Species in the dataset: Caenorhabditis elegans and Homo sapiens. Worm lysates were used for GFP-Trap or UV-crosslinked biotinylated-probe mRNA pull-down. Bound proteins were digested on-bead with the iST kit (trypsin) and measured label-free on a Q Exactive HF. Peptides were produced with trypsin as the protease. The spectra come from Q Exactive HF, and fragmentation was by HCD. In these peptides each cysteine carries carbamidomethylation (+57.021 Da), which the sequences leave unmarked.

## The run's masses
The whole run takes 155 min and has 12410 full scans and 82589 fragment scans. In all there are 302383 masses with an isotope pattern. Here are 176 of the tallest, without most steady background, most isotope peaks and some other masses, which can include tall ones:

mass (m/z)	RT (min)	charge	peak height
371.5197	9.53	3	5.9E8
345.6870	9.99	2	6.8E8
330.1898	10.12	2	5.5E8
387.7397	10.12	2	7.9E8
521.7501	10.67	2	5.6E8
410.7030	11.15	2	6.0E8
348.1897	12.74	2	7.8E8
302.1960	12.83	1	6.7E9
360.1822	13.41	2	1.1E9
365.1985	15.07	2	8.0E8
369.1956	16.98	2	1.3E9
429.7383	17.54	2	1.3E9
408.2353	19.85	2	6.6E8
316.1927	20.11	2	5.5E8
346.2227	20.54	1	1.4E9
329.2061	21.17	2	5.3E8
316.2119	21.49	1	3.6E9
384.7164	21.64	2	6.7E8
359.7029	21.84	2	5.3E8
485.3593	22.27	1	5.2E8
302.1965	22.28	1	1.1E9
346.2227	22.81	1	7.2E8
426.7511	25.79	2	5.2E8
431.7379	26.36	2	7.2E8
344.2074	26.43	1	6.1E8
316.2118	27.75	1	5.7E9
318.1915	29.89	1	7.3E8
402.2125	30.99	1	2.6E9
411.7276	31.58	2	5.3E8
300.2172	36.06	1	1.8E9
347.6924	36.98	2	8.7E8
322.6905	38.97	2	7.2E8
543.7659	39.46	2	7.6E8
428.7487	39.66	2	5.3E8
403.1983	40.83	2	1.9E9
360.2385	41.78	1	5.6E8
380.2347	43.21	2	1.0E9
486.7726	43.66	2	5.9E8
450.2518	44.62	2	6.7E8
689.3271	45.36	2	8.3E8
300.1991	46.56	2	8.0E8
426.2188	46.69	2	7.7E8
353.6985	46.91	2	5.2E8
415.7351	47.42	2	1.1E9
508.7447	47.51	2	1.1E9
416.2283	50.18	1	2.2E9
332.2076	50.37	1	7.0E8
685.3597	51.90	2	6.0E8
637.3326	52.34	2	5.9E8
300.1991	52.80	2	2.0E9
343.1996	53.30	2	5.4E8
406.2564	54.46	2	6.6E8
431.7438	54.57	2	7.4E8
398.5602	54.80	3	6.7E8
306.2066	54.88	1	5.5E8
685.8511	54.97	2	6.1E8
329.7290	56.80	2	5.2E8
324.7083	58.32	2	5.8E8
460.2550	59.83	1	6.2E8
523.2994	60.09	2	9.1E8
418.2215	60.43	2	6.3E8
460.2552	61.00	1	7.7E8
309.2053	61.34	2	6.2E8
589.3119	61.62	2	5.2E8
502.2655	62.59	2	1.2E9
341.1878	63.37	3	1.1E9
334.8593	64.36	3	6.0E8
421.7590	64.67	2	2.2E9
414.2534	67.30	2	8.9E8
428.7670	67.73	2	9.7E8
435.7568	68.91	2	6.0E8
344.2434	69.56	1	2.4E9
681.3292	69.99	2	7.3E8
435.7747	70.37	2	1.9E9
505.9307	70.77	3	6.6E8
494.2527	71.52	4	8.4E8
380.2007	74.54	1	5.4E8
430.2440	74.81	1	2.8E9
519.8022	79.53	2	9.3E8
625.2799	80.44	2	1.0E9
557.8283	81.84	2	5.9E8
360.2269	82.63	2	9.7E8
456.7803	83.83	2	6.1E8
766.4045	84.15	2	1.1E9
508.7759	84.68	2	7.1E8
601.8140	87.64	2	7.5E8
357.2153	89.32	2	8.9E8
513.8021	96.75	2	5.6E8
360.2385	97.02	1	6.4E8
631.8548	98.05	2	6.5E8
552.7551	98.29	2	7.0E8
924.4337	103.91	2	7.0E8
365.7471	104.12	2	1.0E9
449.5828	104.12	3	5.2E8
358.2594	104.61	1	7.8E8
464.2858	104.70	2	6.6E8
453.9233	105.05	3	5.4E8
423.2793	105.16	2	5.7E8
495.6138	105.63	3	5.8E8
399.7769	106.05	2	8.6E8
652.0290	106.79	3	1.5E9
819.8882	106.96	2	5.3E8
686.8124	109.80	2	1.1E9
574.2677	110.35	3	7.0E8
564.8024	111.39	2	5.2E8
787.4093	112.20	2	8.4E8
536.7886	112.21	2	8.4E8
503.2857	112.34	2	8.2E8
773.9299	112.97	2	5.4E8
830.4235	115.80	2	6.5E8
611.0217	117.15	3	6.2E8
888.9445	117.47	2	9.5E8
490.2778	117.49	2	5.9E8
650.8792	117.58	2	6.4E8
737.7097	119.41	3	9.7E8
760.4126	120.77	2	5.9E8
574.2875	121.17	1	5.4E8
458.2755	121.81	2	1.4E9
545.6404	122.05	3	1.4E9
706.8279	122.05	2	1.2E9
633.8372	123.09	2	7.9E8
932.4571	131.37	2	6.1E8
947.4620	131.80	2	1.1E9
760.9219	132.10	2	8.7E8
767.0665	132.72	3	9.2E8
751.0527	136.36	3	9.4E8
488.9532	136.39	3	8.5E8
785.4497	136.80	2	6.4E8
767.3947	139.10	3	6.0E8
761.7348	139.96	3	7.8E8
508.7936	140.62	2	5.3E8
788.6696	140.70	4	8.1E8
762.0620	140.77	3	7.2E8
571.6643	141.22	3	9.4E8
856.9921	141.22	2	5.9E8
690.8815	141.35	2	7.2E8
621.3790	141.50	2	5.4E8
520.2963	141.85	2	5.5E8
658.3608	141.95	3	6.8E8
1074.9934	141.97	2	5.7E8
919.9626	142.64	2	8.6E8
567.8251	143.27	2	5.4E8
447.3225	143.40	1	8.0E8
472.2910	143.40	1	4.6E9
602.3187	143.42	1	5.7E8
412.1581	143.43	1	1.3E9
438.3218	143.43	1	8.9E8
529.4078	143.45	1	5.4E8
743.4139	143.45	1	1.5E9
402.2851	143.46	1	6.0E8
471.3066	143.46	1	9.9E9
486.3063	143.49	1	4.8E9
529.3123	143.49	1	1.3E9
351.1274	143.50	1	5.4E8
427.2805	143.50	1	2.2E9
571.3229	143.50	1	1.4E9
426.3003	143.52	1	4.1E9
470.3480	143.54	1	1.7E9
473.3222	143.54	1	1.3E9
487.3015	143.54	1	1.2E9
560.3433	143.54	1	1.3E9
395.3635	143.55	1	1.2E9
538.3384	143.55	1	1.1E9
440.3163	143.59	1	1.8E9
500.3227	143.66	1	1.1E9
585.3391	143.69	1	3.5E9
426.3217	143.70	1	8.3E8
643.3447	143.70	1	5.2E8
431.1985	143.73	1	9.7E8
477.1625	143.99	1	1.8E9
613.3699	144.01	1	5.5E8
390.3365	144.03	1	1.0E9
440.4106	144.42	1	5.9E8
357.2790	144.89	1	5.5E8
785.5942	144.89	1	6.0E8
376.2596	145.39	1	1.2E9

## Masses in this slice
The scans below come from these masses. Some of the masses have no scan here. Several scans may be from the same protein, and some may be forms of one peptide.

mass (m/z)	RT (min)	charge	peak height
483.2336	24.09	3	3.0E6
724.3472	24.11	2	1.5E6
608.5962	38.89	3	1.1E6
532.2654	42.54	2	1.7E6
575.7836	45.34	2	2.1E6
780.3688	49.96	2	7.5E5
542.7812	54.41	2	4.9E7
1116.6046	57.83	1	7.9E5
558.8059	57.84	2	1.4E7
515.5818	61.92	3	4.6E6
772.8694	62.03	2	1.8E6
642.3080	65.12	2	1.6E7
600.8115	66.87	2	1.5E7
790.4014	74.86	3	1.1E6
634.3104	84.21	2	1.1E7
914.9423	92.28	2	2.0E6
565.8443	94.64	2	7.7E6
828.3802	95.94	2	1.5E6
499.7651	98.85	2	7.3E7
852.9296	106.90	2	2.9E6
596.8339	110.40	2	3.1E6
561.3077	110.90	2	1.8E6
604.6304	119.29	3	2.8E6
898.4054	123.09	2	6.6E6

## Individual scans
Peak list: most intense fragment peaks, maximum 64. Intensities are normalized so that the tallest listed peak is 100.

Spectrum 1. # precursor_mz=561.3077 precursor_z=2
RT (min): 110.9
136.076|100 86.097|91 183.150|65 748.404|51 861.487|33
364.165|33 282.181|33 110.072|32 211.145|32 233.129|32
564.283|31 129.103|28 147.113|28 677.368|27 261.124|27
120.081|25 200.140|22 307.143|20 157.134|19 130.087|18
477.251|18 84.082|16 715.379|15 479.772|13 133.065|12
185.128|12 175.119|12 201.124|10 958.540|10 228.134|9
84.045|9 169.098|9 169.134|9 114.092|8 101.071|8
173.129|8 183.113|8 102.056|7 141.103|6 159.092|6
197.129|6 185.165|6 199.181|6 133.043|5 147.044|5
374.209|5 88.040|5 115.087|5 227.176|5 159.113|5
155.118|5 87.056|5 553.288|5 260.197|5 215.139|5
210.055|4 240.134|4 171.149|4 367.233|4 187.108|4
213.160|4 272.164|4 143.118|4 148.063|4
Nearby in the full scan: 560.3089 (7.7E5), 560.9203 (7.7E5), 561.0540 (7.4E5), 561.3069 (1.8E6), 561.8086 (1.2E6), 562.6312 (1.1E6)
Suggested sequence: YPLALSLGCK
Reliability: very high, 99%
Protein: Decapping nuclease (eol-1, A5JYX9)
Fragment annotation:
- 136.076: immonium Y
- 86.097: immonium L/I
- 183.150: internal PL-CO
- 748.404: y7
- 861.487: y8
- 364.165: y3
- 282.181: internal PLA
- 211.145: internal PL
- 233.129: a2
- 564.283: y5
- 129.103: y1-H2O
- 147.113: y1
- 677.368: y6
- 261.124: b2
- 307.143: y2
- 157.134: internal LA-CO
- 130.087: y1-NH3
- 477.251: y4
- 84.082: immonium K-NH3
- 479.772: y9²⁺
- 185.128: internal LA
- 201.124: internal LS
- 958.540: y9
- 173.129: internal LS-CO
- 183.113: internal LS-H2O
- 133.043: immonium C(cam)
- 374.209: b3

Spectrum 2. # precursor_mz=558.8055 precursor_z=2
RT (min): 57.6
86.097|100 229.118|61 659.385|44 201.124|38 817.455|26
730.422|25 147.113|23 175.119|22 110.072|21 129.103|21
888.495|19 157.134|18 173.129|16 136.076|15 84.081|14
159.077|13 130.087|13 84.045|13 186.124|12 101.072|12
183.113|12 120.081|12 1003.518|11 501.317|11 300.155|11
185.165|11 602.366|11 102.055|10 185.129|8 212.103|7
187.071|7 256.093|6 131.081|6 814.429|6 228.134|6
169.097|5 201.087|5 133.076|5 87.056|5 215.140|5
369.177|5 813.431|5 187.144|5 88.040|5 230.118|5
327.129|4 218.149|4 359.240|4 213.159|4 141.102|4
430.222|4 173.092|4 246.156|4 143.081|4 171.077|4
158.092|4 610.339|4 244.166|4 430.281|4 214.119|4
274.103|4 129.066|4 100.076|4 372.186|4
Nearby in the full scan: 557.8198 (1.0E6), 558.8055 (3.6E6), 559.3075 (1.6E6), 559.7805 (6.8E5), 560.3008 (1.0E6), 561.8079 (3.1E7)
Suggested sequence: LDASAGTAAAIR
Reliability: very high, 99%
Protein: CUB-like domain-containing protein (CELE_K08D8.6, G5ECH9)
Fragment annotation:
- 86.097: immonium L/I
- 229.118: b2
- 659.385: y7
- 201.124: a2
- 817.455: y9
- 730.422: y8
- 175.119: y1
- 888.495: y10
- 157.134: internal AI-CO
- 159.077: internal AS
- 101.072: internal AG-CO
- 1003.518: y11
- 501.317: y5
- 300.155: b3
- 602.366: y6
- 185.129: internal AI
- 187.071: internal DA
- 256.093: internal DAS-H2O
- 131.081: internal AS-CO
- 369.177: b4-H2O
- 88.040: immonium D
- 359.240: y3
- 173.092: internal TA
- 143.081: internal AA
- 158.092: y1-NH3
- 430.281: y4
- 214.119: internal AAA
- 274.103: internal DAS
- 129.066: internal AG

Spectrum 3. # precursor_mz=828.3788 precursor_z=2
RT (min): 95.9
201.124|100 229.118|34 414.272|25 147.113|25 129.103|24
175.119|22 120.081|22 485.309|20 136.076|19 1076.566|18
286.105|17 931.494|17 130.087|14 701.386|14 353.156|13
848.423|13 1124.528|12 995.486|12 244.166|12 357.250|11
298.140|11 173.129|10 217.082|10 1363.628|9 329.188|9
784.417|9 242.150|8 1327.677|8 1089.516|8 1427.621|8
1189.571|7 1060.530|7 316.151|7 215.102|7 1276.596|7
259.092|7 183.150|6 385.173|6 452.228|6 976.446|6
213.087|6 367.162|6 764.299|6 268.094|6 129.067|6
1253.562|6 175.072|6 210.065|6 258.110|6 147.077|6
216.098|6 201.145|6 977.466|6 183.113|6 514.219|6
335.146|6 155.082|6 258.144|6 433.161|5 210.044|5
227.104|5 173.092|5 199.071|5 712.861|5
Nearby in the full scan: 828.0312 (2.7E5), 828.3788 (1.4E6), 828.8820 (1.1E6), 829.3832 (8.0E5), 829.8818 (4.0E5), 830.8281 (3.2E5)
Suggested sequence: DISSEEFM[Oxidation]SEAGPIK
Reliability: very high, 99%
Protein: ATP-dependent RNA helicase A (rha-1, Q22307)
Fragment annotation:
- 201.124: a2
- 229.118: b2
- 414.272: y4
- 147.113: y1
- 129.103: y1-H2O
- 120.081: immonium F
- 485.309: y5
- 931.494: y9-CH4SO
- 130.087: y1-NH3
- 701.386: y7
- 848.423: y8
- 1124.528: y10
- 995.486: y9
- 357.250: y3
- 298.140: b3-H2O
- 217.082: internal SE
- 784.417: y8-CH4SO
- 1427.621: y13
- 1189.571: y11-CH4SO
- 1060.530: y10-CH4SO
- 316.151: b3
- 259.092: internal EE
- 385.173: b4-H2O
- 129.067: internal AG
- 1253.562: y11
- 175.072: internal SS
- 258.110: internal EAG
- 147.077: internal SS-CO
- 977.466: y9-H2O
- 514.219: b5-H2O
- 155.082: internal GP
- 199.071: internal SE-H2O

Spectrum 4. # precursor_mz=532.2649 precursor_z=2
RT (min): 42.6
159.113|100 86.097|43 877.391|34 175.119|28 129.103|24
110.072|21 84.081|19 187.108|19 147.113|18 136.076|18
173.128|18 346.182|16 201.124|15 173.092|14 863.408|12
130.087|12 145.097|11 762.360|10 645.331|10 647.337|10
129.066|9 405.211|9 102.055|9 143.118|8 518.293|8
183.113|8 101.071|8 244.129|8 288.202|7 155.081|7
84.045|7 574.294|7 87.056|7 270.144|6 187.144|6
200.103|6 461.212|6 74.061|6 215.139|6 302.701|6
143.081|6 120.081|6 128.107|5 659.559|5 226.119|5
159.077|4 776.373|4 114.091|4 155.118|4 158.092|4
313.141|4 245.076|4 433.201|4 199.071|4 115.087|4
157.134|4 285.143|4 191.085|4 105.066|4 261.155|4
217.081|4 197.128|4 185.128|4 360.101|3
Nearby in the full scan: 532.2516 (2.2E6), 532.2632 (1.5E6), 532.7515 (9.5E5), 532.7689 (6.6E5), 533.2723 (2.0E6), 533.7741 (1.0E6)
Suggested sequence: VTSMAIDGNR
Reliability: very high, 99%
Protein: Ras-related protein Rab-18 (rab-18, Q8MXS1)
Fragment annotation:
- 86.097: immonium L/I
- 175.119: y1
- 173.128: a2
- 346.182: y3
- 201.124: b2
- 863.408: y8
- 645.331: y6
- 183.113: b2-H2O
- 574.294: y5
- 87.056: immonium N
- 270.144: b3-H2O
- 461.212: y4
- 74.061: immonium T
- 776.373: y7
- 158.092: y1-NH3
Probable co-eluting peptide: SVDDEITER/2 at m/z 532.25, with b2 187.108, y3 405.211, y4 518.293, y5 647.337, y6 762.360, y7 877.391

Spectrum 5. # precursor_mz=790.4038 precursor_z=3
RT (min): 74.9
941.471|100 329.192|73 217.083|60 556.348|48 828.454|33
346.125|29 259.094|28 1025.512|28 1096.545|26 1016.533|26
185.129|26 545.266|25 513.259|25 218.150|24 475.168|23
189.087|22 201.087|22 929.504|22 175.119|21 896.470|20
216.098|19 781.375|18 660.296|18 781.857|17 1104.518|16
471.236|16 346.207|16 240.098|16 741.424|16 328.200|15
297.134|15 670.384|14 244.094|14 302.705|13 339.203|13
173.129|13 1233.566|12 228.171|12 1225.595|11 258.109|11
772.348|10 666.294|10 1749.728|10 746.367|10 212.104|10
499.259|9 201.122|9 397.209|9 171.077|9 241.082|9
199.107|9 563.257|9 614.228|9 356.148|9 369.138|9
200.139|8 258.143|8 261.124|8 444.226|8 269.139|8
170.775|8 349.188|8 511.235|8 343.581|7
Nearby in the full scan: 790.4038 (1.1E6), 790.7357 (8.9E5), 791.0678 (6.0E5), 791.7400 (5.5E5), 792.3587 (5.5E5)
Suggested sequence: LAVKPEEEEAEQSTSANPIQAK
Reliability: very high, 99%
Protein: SGF29 C-terminal domain-containing protein (CELE_T22B7.4, Q23039)
Fragment annotation:
- 556.348: y5
- 828.454: y8
- 1025.512: b9
- 1096.545: b10
- 1016.533: y10
- 185.129: b2
- 513.259: b9²⁺
- 218.150: y2
- 929.504: y9
- 896.470: b8
- 346.207: y3
- 741.424: y7
- 328.200: y3-H2O
- 670.384: y6
- 339.203: internal PIQ
- 1225.595: b11
- 201.122: y2-NH3
- 614.228: internal PEEEE
- 200.139: y2-H2O

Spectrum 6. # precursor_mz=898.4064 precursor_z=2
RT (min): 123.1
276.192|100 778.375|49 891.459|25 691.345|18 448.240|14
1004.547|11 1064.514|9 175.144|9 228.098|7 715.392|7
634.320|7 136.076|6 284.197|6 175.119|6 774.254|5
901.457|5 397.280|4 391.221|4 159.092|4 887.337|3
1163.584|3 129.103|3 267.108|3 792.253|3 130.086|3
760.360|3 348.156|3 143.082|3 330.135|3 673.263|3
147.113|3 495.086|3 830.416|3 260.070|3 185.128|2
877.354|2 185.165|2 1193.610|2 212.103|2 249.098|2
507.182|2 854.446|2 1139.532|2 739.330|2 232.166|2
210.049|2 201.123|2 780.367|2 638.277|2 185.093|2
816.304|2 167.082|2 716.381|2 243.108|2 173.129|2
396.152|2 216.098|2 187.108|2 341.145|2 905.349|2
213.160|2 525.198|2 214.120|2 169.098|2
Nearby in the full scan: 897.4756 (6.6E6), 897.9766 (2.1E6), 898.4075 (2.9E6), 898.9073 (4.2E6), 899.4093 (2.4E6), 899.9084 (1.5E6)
Suggested sequence: none found

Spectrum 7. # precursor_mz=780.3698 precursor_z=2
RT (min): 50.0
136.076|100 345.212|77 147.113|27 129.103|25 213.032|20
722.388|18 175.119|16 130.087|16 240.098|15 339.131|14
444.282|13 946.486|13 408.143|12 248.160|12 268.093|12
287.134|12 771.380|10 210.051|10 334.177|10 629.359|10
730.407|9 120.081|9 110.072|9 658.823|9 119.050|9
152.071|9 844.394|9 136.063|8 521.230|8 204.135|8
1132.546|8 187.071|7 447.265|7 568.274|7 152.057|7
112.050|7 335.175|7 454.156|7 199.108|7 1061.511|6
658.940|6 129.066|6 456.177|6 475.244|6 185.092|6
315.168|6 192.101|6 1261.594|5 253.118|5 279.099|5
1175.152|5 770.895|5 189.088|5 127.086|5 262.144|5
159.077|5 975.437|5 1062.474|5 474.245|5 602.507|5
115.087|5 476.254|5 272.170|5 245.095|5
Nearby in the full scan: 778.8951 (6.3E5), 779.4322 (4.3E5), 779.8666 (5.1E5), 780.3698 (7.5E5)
Suggested sequence: unassigned

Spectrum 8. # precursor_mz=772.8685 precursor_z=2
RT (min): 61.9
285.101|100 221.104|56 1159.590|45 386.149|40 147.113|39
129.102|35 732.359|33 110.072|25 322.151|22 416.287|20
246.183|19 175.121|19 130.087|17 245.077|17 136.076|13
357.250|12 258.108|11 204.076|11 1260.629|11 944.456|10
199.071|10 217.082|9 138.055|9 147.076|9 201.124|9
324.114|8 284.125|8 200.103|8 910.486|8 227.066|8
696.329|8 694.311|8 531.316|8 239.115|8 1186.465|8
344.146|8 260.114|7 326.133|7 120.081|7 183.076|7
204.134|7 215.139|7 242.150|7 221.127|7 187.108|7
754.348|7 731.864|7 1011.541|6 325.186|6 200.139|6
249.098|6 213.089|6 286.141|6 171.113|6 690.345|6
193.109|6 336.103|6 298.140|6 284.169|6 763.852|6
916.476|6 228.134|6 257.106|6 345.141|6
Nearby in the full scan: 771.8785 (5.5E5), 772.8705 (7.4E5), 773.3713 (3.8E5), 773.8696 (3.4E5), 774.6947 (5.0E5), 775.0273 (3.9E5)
Suggested sequence: M[Oxidation]HTPDDTTVDGIVK
Reliability: very high, 99%
Protein: Activin types I and II receptor domain-containing protein (CELE_D1053.4, Q7YX64)
Fragment annotation:
- 285.101: b2
- 221.104: b2-CH4SO
- 1159.590: y11
- 386.149: b3
- 147.113: y1
- 129.102: y1-H2O
- 110.072: immonium H
- 322.151: b3-CH4SO
- 416.287: y4
- 246.183: y2
- 130.087: y1-NH3
- 1260.629: y12
- 199.071: internal DT-H2O
- 217.082: internal DT
- 201.124: internal TV
- 531.316: y5
- 239.115: internal HT
- 1186.465: b11
- 213.089: internal PD
- 286.141: internal DGI
- 171.113: internal GI
- 690.345: y13-H2O²⁺
- 763.852: precursor-H2O²⁺
- 257.106: a2

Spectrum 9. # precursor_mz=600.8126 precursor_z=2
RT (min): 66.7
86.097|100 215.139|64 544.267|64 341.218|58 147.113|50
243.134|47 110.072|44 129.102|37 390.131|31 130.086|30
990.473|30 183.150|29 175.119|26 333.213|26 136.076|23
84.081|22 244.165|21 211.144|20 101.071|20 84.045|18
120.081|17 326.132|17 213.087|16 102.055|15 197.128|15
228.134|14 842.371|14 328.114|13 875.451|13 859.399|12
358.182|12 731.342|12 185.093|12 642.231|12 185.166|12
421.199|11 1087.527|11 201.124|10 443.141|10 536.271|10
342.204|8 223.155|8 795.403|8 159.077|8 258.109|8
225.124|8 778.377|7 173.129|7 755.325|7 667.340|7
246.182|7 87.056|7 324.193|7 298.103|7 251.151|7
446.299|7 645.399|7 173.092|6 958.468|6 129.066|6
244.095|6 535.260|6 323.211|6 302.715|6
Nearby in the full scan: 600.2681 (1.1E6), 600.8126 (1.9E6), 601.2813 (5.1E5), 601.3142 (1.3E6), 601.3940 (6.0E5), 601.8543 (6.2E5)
Suggested sequence: LPDDDQAISVK
Reliability: very high, 99%
Protein: Decapping nuclease (eol-1, A5JYX9)
Fragment annotation:
- 86.097: immonium L/I
- 544.267: y10²⁺
- 147.113: y1
- 129.102: y1-H2O
- 130.086: y1-NH3
- 990.473: y9
- 183.150: a2
- 333.213: y3
- 84.081: immonium K-NH3
- 211.144: b2
- 101.071: immonium Q
- 84.045: immonium Q-NH3
- 328.114: internal PDD
- 875.451: y8
- 1087.527: y10
- 443.141: internal PDDD
- 755.325: b7
- 246.182: y2
- 446.299: y4
- 645.399: y6
- 535.260: y10-H2O²⁺
Probable co-eluting peptide: ELVQEM[Oxidation]NPPK/2 at m/z 600.80, with b2 243.134, y2 244.165, y3 341.218, b3 342.204, y6 731.342, y7 859.399, y8 958.468

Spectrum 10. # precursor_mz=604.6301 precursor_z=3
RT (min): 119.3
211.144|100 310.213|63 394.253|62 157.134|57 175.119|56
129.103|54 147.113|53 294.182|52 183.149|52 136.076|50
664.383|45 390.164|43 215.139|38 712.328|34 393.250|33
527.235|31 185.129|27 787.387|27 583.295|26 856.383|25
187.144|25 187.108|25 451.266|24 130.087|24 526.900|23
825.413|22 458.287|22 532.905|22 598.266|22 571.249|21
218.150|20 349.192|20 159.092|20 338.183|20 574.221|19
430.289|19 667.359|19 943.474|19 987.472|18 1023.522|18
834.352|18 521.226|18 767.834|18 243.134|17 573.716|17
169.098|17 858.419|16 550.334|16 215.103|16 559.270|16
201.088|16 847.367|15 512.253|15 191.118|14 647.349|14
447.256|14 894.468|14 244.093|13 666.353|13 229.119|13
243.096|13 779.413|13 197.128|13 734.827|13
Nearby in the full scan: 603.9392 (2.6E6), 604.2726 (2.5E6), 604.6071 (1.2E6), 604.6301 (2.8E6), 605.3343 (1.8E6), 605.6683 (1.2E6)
Suggested sequence: KTEAELDAELEAYMAK
Reliability: very high, 99%
Protein: Chromatin target of PRMT1 protein C-terminal domain-containing protein (aly-3, Q21559)
Fragment annotation:
- 129.103: y1-H2O
- 147.113: y1
- 136.076: immonium Y
- 712.328: y6
- 787.387: b7
- 583.295: y5
- 130.087: y1-NH3
- 825.413: y7
- 218.150: y2
- 349.192: y3
- 987.472: b9
- 858.419: b8
- 559.270: b5
- 512.253: y4

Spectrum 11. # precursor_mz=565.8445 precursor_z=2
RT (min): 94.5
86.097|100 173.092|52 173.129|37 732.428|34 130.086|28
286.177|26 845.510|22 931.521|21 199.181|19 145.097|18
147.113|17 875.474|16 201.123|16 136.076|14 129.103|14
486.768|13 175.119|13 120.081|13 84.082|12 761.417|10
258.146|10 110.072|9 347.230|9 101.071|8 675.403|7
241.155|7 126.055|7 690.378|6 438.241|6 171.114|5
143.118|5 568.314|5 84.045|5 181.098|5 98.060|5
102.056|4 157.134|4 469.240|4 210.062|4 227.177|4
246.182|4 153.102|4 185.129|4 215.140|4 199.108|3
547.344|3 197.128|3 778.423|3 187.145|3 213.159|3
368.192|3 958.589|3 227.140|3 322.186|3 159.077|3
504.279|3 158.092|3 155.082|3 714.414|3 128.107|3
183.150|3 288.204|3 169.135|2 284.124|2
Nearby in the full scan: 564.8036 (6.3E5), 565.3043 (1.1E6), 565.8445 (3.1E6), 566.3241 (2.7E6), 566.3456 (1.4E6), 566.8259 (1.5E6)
Suggested sequence: TAIIGGASLTVK
Reliability: very high, 99%
Protein: CUB-like domain-containing protein (CELE_K08D8.6, G5ECH9)
Fragment annotation:
- 86.097: immonium L/I
- 173.092: b2
- 173.129: internal SL-CO
- 732.428: y8
- 130.086: y1-NH3
- 286.177: b3
- 845.510: y9
- 199.181: internal II-CO
- 145.097: a2
- 147.113: y1
- 201.123: internal SL
- 129.103: y1-H2O
- 84.082: immonium K-NH3
- 347.230: y3
- 675.403: y7
- 171.114: internal IG
- 143.118: internal IG-CO
- 157.134: internal AI-CO
- 227.177: internal II
- 246.182: y2
- 185.129: internal AI
- 215.140: internal LT
- 547.344: y5
- 197.128: internal LT-H2O
- 187.145: internal LT-CO
- 958.589: y10
- 159.077: internal AS
- 155.082: b2-H2O
- 714.414: y8-H2O

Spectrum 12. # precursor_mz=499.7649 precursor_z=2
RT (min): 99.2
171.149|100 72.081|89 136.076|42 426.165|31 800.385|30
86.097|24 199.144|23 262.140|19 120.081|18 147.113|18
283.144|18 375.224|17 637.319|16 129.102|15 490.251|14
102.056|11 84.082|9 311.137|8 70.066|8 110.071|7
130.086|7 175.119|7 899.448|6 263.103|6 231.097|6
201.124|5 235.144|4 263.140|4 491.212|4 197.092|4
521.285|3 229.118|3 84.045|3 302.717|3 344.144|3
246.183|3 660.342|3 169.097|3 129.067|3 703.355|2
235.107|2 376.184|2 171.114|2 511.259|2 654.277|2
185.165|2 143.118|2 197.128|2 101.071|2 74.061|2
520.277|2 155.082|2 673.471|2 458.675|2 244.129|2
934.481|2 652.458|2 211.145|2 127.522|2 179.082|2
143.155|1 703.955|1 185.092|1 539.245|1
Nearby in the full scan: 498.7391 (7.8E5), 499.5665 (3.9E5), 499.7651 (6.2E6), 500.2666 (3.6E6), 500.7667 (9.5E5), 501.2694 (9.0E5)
Suggested sequence: unidentified

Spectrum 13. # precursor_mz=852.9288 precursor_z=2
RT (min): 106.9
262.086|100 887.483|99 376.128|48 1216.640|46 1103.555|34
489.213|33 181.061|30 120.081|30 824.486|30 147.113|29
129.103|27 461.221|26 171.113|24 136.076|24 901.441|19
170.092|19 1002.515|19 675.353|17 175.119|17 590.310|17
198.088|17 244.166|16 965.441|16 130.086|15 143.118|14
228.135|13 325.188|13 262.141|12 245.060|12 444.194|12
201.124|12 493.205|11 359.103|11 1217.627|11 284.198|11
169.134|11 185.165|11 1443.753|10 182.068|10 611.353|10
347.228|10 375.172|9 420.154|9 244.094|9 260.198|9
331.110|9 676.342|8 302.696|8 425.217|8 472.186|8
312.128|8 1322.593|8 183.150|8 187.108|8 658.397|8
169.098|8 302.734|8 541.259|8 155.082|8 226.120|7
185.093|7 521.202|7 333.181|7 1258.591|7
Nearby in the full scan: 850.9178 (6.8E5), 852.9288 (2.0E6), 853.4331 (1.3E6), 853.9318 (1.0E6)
Suggested sequence: NM[Oxidation]NILTDPSINESLK
Reliability: very high, 99%
Protein: ATP-dependent RNA helicase A (rha-1, Q22307)
Fragment annotation:
- 262.086: b2
- 887.483: y8
- 376.128: b3
- 1216.640: y11
- 1103.555: y10
- 489.213: b4
- 147.113: y1
- 129.103: y1-H2O
- 461.221: a4
- 1002.515: y9
- 590.310: y5
- 198.088: b2-CH4SO
- 130.086: y1-NH3
- 228.135: internal NI
- 245.060: b2-NH3
- 201.124: internal SI
- 359.103: b3-NH3
- 1443.753: y13
- 347.228: y3
- 375.172: internal M[Oxidation]NI
- 244.094: internal NE
- 260.198: y2
- 425.217: b4-CH4SO
- 472.186: b4-NH3
- 312.128: b3-CH4SO
- 541.259: internal PSINE
- 185.093: internal PS

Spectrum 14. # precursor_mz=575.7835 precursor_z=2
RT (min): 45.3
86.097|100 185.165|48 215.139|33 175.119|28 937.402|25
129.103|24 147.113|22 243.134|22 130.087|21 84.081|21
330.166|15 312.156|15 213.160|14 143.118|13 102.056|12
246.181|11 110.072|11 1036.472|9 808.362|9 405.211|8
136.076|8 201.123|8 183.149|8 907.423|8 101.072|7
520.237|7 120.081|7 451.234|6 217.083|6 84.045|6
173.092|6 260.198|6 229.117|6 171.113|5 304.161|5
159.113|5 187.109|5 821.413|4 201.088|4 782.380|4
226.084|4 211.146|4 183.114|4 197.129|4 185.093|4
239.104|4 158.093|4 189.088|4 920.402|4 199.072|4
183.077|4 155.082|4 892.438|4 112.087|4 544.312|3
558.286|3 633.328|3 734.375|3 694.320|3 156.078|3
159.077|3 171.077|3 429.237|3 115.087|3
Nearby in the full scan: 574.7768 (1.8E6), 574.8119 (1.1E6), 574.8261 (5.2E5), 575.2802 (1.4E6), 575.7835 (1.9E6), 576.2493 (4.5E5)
Suggested sequence: IVENNEFER via the M+1 peak
Reliability: very high, 99%
Protein: Protein pad-1 (pad-1, Q9XW10)
Fragment annotation:
- 86.097: immonium L/I
- 185.165: a2
- 175.119: y1
- 937.402: y7
- 213.160: b2
- 102.056: immonium E
- 1036.472: y8
- 808.362: y6
- 120.081: immonium F
- 451.234: y3
- 84.045: immonium E-H2O
- 304.161: y2
- 158.093: y1-NH3
- 112.087: immonium R-NH3
- 694.320: y5

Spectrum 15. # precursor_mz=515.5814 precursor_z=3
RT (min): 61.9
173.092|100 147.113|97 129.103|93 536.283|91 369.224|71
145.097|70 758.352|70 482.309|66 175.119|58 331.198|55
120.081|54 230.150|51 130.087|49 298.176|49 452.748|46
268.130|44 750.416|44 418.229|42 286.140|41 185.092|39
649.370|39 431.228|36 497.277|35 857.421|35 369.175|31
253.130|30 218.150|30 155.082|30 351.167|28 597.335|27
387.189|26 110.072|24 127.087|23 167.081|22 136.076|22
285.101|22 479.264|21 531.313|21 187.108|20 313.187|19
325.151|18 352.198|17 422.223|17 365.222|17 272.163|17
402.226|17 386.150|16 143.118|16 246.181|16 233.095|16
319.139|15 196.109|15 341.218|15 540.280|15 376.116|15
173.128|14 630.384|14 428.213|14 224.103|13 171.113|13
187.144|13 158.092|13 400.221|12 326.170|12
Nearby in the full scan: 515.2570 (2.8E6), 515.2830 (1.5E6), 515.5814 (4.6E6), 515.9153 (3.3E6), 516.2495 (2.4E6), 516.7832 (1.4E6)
The same neutral mass as scan 8, in a different charge state and at about the same time. Recurring here: that scan's b2, b3, y1, y2 and y5.
Suggested sequence: M[Oxidation]HTPDDTTVDGIVK
Reliability: high, 90%
Protein: Activin types I and II receptor domain-containing protein (CELE_D1053.4, Q7YX64)
Fragment annotation:
- 147.113: y1
- 129.103: y1-H2O
- 130.087: y1-NH3
- 110.072: immonium H
- 285.101: b2
- 531.313: y5
- 386.150: b3
- 246.181: y2
- 630.384: y6

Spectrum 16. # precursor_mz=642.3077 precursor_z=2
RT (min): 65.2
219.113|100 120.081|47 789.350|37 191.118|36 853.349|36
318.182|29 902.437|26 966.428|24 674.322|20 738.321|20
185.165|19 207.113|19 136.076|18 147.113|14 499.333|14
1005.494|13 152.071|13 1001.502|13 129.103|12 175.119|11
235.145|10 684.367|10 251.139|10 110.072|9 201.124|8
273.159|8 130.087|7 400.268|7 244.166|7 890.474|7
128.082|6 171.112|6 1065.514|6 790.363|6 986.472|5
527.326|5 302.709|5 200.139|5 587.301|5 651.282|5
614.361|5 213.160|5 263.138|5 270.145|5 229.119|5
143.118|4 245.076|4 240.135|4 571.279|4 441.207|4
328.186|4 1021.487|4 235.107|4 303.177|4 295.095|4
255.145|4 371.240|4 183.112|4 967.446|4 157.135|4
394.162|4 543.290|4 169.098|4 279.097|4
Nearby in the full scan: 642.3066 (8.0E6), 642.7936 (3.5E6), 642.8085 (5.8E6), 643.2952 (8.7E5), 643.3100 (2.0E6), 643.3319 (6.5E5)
Suggested sequence: FAVIDSSNM[Oxidation]AGR
Reliability: very high, 99%
Protein: Chromatin target of PRMT1 protein C-terminal domain-containing protein (aly-3, Q21559)
Fragment annotation:
- 219.113: b2
- 120.081: immonium F
- 789.350: y8-CH4SO
- 191.118: a2
- 853.349: y8
- 318.182: b3
- 902.437: y9-CH4SO
- 966.428: y9
- 674.322: y7-CH4SO
- 738.321: y7
- 185.165: internal VI-CO
- 1001.502: y10-CH4SO
- 175.119: y1
- 201.124: internal ID-CO
- 171.112: internal AV
- 651.282: y6
- 213.160: internal VI
- 229.119: internal ID
- 143.118: internal AV-CO
- 328.186: internal VID
- 303.177: y3

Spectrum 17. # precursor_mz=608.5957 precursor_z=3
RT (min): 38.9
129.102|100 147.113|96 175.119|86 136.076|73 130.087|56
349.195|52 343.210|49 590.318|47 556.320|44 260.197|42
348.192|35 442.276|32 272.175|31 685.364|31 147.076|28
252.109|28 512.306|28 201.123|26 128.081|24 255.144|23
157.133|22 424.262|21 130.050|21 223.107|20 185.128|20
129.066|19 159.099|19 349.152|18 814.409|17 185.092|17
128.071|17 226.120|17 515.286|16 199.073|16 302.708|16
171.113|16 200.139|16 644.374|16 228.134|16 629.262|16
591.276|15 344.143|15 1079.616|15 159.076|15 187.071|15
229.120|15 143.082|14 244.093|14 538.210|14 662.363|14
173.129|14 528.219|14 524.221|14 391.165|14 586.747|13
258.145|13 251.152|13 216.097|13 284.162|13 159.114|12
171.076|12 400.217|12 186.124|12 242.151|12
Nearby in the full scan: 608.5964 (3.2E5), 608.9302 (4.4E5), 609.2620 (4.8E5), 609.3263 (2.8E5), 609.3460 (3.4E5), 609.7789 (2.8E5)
Suggested sequence: FGGHETSM[Oxidation]M[Oxidation]EENVAPR
Reliability: very high, 99%
Protein: Serine/threonine-protein kinase plk-1 (plk-1, P34331)
Fragment annotation:
- 175.119: y1
- 343.210: y3
- 556.320: y5
- 442.276: y4
- 272.175: y2
- 685.364: y6
- 252.109: internal GGH
- 255.144: y2-NH3
- 814.409: y7
- 629.262: b6
- 528.219: b5

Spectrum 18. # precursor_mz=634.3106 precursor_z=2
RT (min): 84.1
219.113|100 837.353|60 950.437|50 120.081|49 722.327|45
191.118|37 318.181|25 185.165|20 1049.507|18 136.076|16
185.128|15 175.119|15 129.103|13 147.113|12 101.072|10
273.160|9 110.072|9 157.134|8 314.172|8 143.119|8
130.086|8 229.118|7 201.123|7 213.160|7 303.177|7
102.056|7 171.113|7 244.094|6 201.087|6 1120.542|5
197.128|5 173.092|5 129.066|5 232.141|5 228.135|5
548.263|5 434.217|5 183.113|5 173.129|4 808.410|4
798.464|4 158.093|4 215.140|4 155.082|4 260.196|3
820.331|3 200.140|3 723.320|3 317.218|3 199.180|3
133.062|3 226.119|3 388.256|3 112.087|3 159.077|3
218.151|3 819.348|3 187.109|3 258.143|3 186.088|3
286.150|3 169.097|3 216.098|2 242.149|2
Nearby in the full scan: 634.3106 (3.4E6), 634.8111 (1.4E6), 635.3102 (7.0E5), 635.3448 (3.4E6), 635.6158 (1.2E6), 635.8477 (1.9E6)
Relative to scan 16, the neutral mass is about 15.99 Da lighter. Shared peaks include scan 16's b2, b3, y1 and y3. Moved by the same mass: that scan's y7 to 722.327, y8 to 837.353, y9 to 950.437.
Suggested sequence: FAVIDSSNMAGR
Reliability: very high, 99%
Protein: Chromatin target of PRMT1 protein C-terminal domain-containing protein (aly-3, Q21559)
Fragment annotation:
- 219.113: b2
- 837.353: y8
- 950.437: y9
- 120.081: immonium F
- 722.327: y7
- 191.118: a2
- 318.181: b3
- 185.165: internal VI-CO
- 1049.507: y10
- 175.119: y1
- 101.072: internal AG-CO
- 143.119: internal AV-CO
- 229.118: internal ID
- 201.123: internal ID-CO
- 213.160: internal VI
- 303.177: y3
- 171.113: internal AV
- 1120.542: y11
- 129.066: internal AG
- 232.141: y2
- 548.263: y5
- 434.217: y4
- 158.093: y1-NH3
- 820.331: y8-NH3
- 112.087: immonium R-NH3
- 819.348: y8-H2O
- 286.150: y3-NH3

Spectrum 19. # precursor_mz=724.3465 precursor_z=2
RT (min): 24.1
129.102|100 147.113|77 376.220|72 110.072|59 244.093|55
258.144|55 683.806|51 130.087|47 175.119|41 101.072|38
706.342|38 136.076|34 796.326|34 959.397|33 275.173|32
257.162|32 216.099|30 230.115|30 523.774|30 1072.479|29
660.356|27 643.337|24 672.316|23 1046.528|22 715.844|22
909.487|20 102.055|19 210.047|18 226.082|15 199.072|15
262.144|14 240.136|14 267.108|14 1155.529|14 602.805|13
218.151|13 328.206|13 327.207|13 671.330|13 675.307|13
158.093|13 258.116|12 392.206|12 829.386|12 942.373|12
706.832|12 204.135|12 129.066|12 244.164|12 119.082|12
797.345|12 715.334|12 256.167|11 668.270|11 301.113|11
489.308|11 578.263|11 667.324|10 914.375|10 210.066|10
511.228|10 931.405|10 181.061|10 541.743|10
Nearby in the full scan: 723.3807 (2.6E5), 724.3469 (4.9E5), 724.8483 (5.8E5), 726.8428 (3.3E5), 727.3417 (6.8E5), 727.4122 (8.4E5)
Suggested sequence: NEGTHEQYITQK
Reliability: very high, 99%
Protein: ATP-dependent RNA helicase A (rha-1, Q22307)
Fragment annotation:
- 129.102: y1-H2O
- 147.113: y1
- 376.220: y3
- 110.072: immonium H
- 244.093: b2
- 258.144: y2-NH3
- 130.087: y1-NH3
- 101.072: immonium Q
- 136.076: immonium Y
- 796.326: b7
- 959.397: b8
- 275.173: y2
- 257.162: y2-H2O
- 216.099: a2
- 230.115: internal TQ
- 523.774: y8²⁺
- 1072.479: b9
- 1046.528: y8
- 715.844: precursor-NH3²⁺
- 909.487: y7
- 102.055: immonium E
- 226.082: b2-H2O
- 267.108: internal HE
- 1155.529: b10-H2O
- 602.805: y10²⁺
- 942.373: b8-NH3
- 715.334: precursor-H2O²⁺
- 668.270: b6
- 301.113: b3
- 489.308: y4
- 578.263: b10-H2O²⁺
- 667.324: y11²⁺

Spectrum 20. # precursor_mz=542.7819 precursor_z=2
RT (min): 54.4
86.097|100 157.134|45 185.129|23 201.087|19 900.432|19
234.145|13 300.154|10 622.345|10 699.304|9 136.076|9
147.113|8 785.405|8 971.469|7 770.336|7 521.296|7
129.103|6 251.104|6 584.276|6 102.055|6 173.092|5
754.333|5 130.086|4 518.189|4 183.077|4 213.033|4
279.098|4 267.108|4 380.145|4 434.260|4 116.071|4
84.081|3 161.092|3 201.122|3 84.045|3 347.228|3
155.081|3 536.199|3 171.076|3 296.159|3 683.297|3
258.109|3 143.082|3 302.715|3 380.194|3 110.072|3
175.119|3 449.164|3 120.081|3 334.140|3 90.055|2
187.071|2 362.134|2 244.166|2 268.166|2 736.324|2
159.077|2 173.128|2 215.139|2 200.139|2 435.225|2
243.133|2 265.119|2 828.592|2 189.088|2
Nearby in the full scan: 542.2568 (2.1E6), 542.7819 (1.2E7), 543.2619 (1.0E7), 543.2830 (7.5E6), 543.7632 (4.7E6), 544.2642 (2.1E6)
Suggested sequence: LADYTSSISK
Reliability: very high, 99%
Protein: CUB-like domain-containing protein (CELE_K08D8.6, G5ECH9)
Fragment annotation:
- 86.097: immonium L/I
- 157.134: a2
- 185.129: b2
- 900.432: y8
- 234.145: y2
- 300.154: b3
- 622.345: y6
- 136.076: immonium Y
- 147.113: y1
- 785.405: y7
- 971.469: y9
- 521.296: y5
- 129.103: y1-H2O
- 251.104: internal DY-CO
- 130.086: y1-NH3
- 279.098: internal DY
- 380.145: internal DYT
- 434.260: y4
- 84.081: immonium K-NH3
- 161.092: internal TS-CO
- 201.122: internal SI
- 347.228: y3
- 171.076: internal TS-H2O
- 187.071: internal AD
- 362.134: internal DYT-H2O
- 159.077: internal AD-CO
- 173.128: internal SI-CO
- 265.119: internal YT
- 189.088: internal TS

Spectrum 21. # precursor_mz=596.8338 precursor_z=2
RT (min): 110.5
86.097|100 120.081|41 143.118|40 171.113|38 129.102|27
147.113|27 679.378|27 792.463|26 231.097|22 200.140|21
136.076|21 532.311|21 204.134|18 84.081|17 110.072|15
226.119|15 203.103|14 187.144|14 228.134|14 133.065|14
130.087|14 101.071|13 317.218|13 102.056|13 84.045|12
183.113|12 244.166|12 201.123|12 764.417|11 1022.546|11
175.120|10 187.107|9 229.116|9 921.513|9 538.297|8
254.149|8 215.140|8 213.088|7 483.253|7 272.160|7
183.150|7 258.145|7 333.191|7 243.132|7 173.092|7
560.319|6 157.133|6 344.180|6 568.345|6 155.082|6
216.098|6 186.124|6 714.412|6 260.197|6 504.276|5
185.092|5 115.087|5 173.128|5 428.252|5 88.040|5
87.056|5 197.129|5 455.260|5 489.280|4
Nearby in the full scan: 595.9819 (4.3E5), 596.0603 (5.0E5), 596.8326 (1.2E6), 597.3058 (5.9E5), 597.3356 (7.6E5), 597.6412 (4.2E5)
Suggested sequence: VATELFSQLGK
Reliability: very high, 99%
Protein: Protein pad-1 (pad-1, Q9XW10)
Fragment annotation:
- 86.097: immonium L/I
- 120.081: immonium F
- 143.118: a2
- 171.113: b2
- 129.102: y1-H2O
- 147.113: y1
- 679.378: y6
- 792.463: y7
- 231.097: internal TE
- 532.311: y5
- 204.134: y2
- 84.081: immonium K-NH3
- 203.103: internal TE-CO
- 130.087: y1-NH3
- 101.071: immonium Q
- 317.218: y3
- 102.056: immonium E
- 84.045: immonium E-H2O
- 244.166: a3
- 1022.546: y9
- 187.107: y2-NH3
- 921.513: y8
- 538.297: y10-H2O²⁺
- 254.149: b3-H2O
- 215.140: internal EL-CO
- 213.088: internal TE-H2O
- 272.160: b3
- 258.145: y5-NH3²⁺
- 243.132: internal EL
- 173.092: internal AT
- 344.180: internal TEL
- 155.082: internal AT-H2O
- 216.098: internal SQ
- 186.124: y2-H2O
- 428.252: y4-NH3

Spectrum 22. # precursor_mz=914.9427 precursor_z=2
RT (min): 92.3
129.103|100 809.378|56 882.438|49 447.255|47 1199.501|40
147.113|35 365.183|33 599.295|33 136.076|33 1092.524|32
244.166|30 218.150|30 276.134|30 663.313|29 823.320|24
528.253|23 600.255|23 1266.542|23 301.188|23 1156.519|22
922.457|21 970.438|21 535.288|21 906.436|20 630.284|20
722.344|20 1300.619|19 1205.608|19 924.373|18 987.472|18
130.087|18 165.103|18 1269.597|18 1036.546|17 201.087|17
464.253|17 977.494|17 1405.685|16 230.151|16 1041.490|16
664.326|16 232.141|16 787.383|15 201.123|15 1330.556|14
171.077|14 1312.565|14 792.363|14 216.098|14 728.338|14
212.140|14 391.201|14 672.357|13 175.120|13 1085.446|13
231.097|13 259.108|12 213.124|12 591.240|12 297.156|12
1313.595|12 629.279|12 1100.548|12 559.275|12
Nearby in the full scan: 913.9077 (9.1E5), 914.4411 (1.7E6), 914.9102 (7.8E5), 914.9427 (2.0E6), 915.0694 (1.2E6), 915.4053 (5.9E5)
Suggested sequence: KTEAELDAELEAYM[Oxidation]AK via the M+1 peak
Reliability: very high, 99%
Protein: Chromatin target of PRMT1 protein C-terminal domain-containing protein (aly-3, Q21559)
Fragment annotation:
- 129.103: y1-H2O
- 882.438: precursor-CH4SO²⁺
- 147.113: y1
- 365.183: y3
- 599.295: y5
- 136.076: immonium Y
- 1092.524: y10-CH4SO
- 218.150: y2
- 528.253: y4
- 301.188: y3-CH4SO
- 1156.519: y10
- 970.438: y8
- 535.288: y5-CH4SO
- 1300.619: b12
- 1205.608: y11-CH4SO
- 987.472: b9
- 130.087: y1-NH3
- 1269.597: y11
- 464.253: y4-CH4SO
- 977.494: y9-CH4SO
- 1405.685: y13-CH4SO
- 230.151: b2
- 1041.490: y9
- 664.326: y6-CH4SO
- 787.383: b7
- 201.123: y2-NH3
- 728.338: y6
- 212.140: b2-H2O
- 672.357: b6
- 213.124: b2-NH3
- 1100.548: b10
- 559.275: b5

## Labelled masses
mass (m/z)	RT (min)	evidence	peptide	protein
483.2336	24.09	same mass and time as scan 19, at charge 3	NEGTHEQYITQK	rha-1
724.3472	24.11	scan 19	NEGTHEQYITQK	rha-1
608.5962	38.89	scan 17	FGGHETSM[Oxidation]M[Oxidation]EENVAPR	plk-1
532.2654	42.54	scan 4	VTSMAIDGNR	rab-18
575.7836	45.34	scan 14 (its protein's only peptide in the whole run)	IVENNEFER via the M+1 peak	pad-1 (rests on one peptide)
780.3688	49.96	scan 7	unknown	-
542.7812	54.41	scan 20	LADYTSSISK	CUB-like domain-containing protein (G5ECH9)
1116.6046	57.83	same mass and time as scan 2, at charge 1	LDASAGTAAAIR	CUB-like domain-containing protein (G5ECH9)
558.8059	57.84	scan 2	LDASAGTAAAIR	CUB-like domain-containing protein (G5ECH9)
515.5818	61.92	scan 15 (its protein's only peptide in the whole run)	M[Oxidation]HTPDDTTVDGIVK	Activin types I and II receptor domain-containing protein (Q7YX64) (rests on one peptide)
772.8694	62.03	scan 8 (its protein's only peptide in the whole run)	M[Oxidation]HTPDDTTVDGIVK	Activin types I and II receptor domain-containing protein (Q7YX64) (rests on one peptide)
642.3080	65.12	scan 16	FAVIDSSNM[Oxidation]AGR	aly-3
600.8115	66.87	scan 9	LPDDDQAISVK	eol-1
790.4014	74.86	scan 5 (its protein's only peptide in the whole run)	LAVKPEEEEAEQSTSANPIQAK	SGF29 C-terminal domain-containing protein (Q23039) (rests on one peptide)
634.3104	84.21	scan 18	FAVIDSSNMAGR	aly-3
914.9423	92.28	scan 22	KTEAELDAELEAYM[Oxidation]AK via the M+1 peak	aly-3
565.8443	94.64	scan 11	TAIIGGASLTVK	CUB-like domain-containing protein (G5ECH9)
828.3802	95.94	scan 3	DISSEEFM[Oxidation]SEAGPIK	rha-1
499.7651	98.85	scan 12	unknown	-
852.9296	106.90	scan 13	NM[Oxidation]NILTDPSINESLK	rha-1
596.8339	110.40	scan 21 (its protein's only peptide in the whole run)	VATELFSQLGK	pad-1 (rests on one peptide)
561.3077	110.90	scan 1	YPLALSLGCK	eol-1
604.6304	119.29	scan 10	KTEAELDAELEAYMAK	aly-3
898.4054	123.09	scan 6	unknown	-

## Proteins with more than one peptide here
- Scans 1 and 9: 2 peptides of Decapping nuclease (eol-1, A5JYX9). These scans cover residues 42-51 and 277-287 of its 316 residues.
- Scans 2, 11 and 20: 3 peptides of CUB-like domain-containing protein (CELE_K08D8.6, G5ECH9). These scans cover residues 276-287, 318-327 and 405-416 of its 491 residues.
- Scans 3, 13 and 19: 3 peptides of ATP-dependent RNA helicase A (rha-1, Q22307). These scans cover residues 136-147, 616-630 and 1153-1167 of its 1301 residues.
- Scans 10, 16, 18 and 22: 2 peptides of Chromatin target of PRMT1 protein C-terminal domain-containing protein (aly-3, Q21559). These scans cover residues 144-155 and 222-237 of its 240 residues.
- Scans 14 and 21: 2 peptides of Protein pad-1 (pad-1, Q9XW10). These scans cover residues 513-521 and 1648-1658 of its 2417 residues.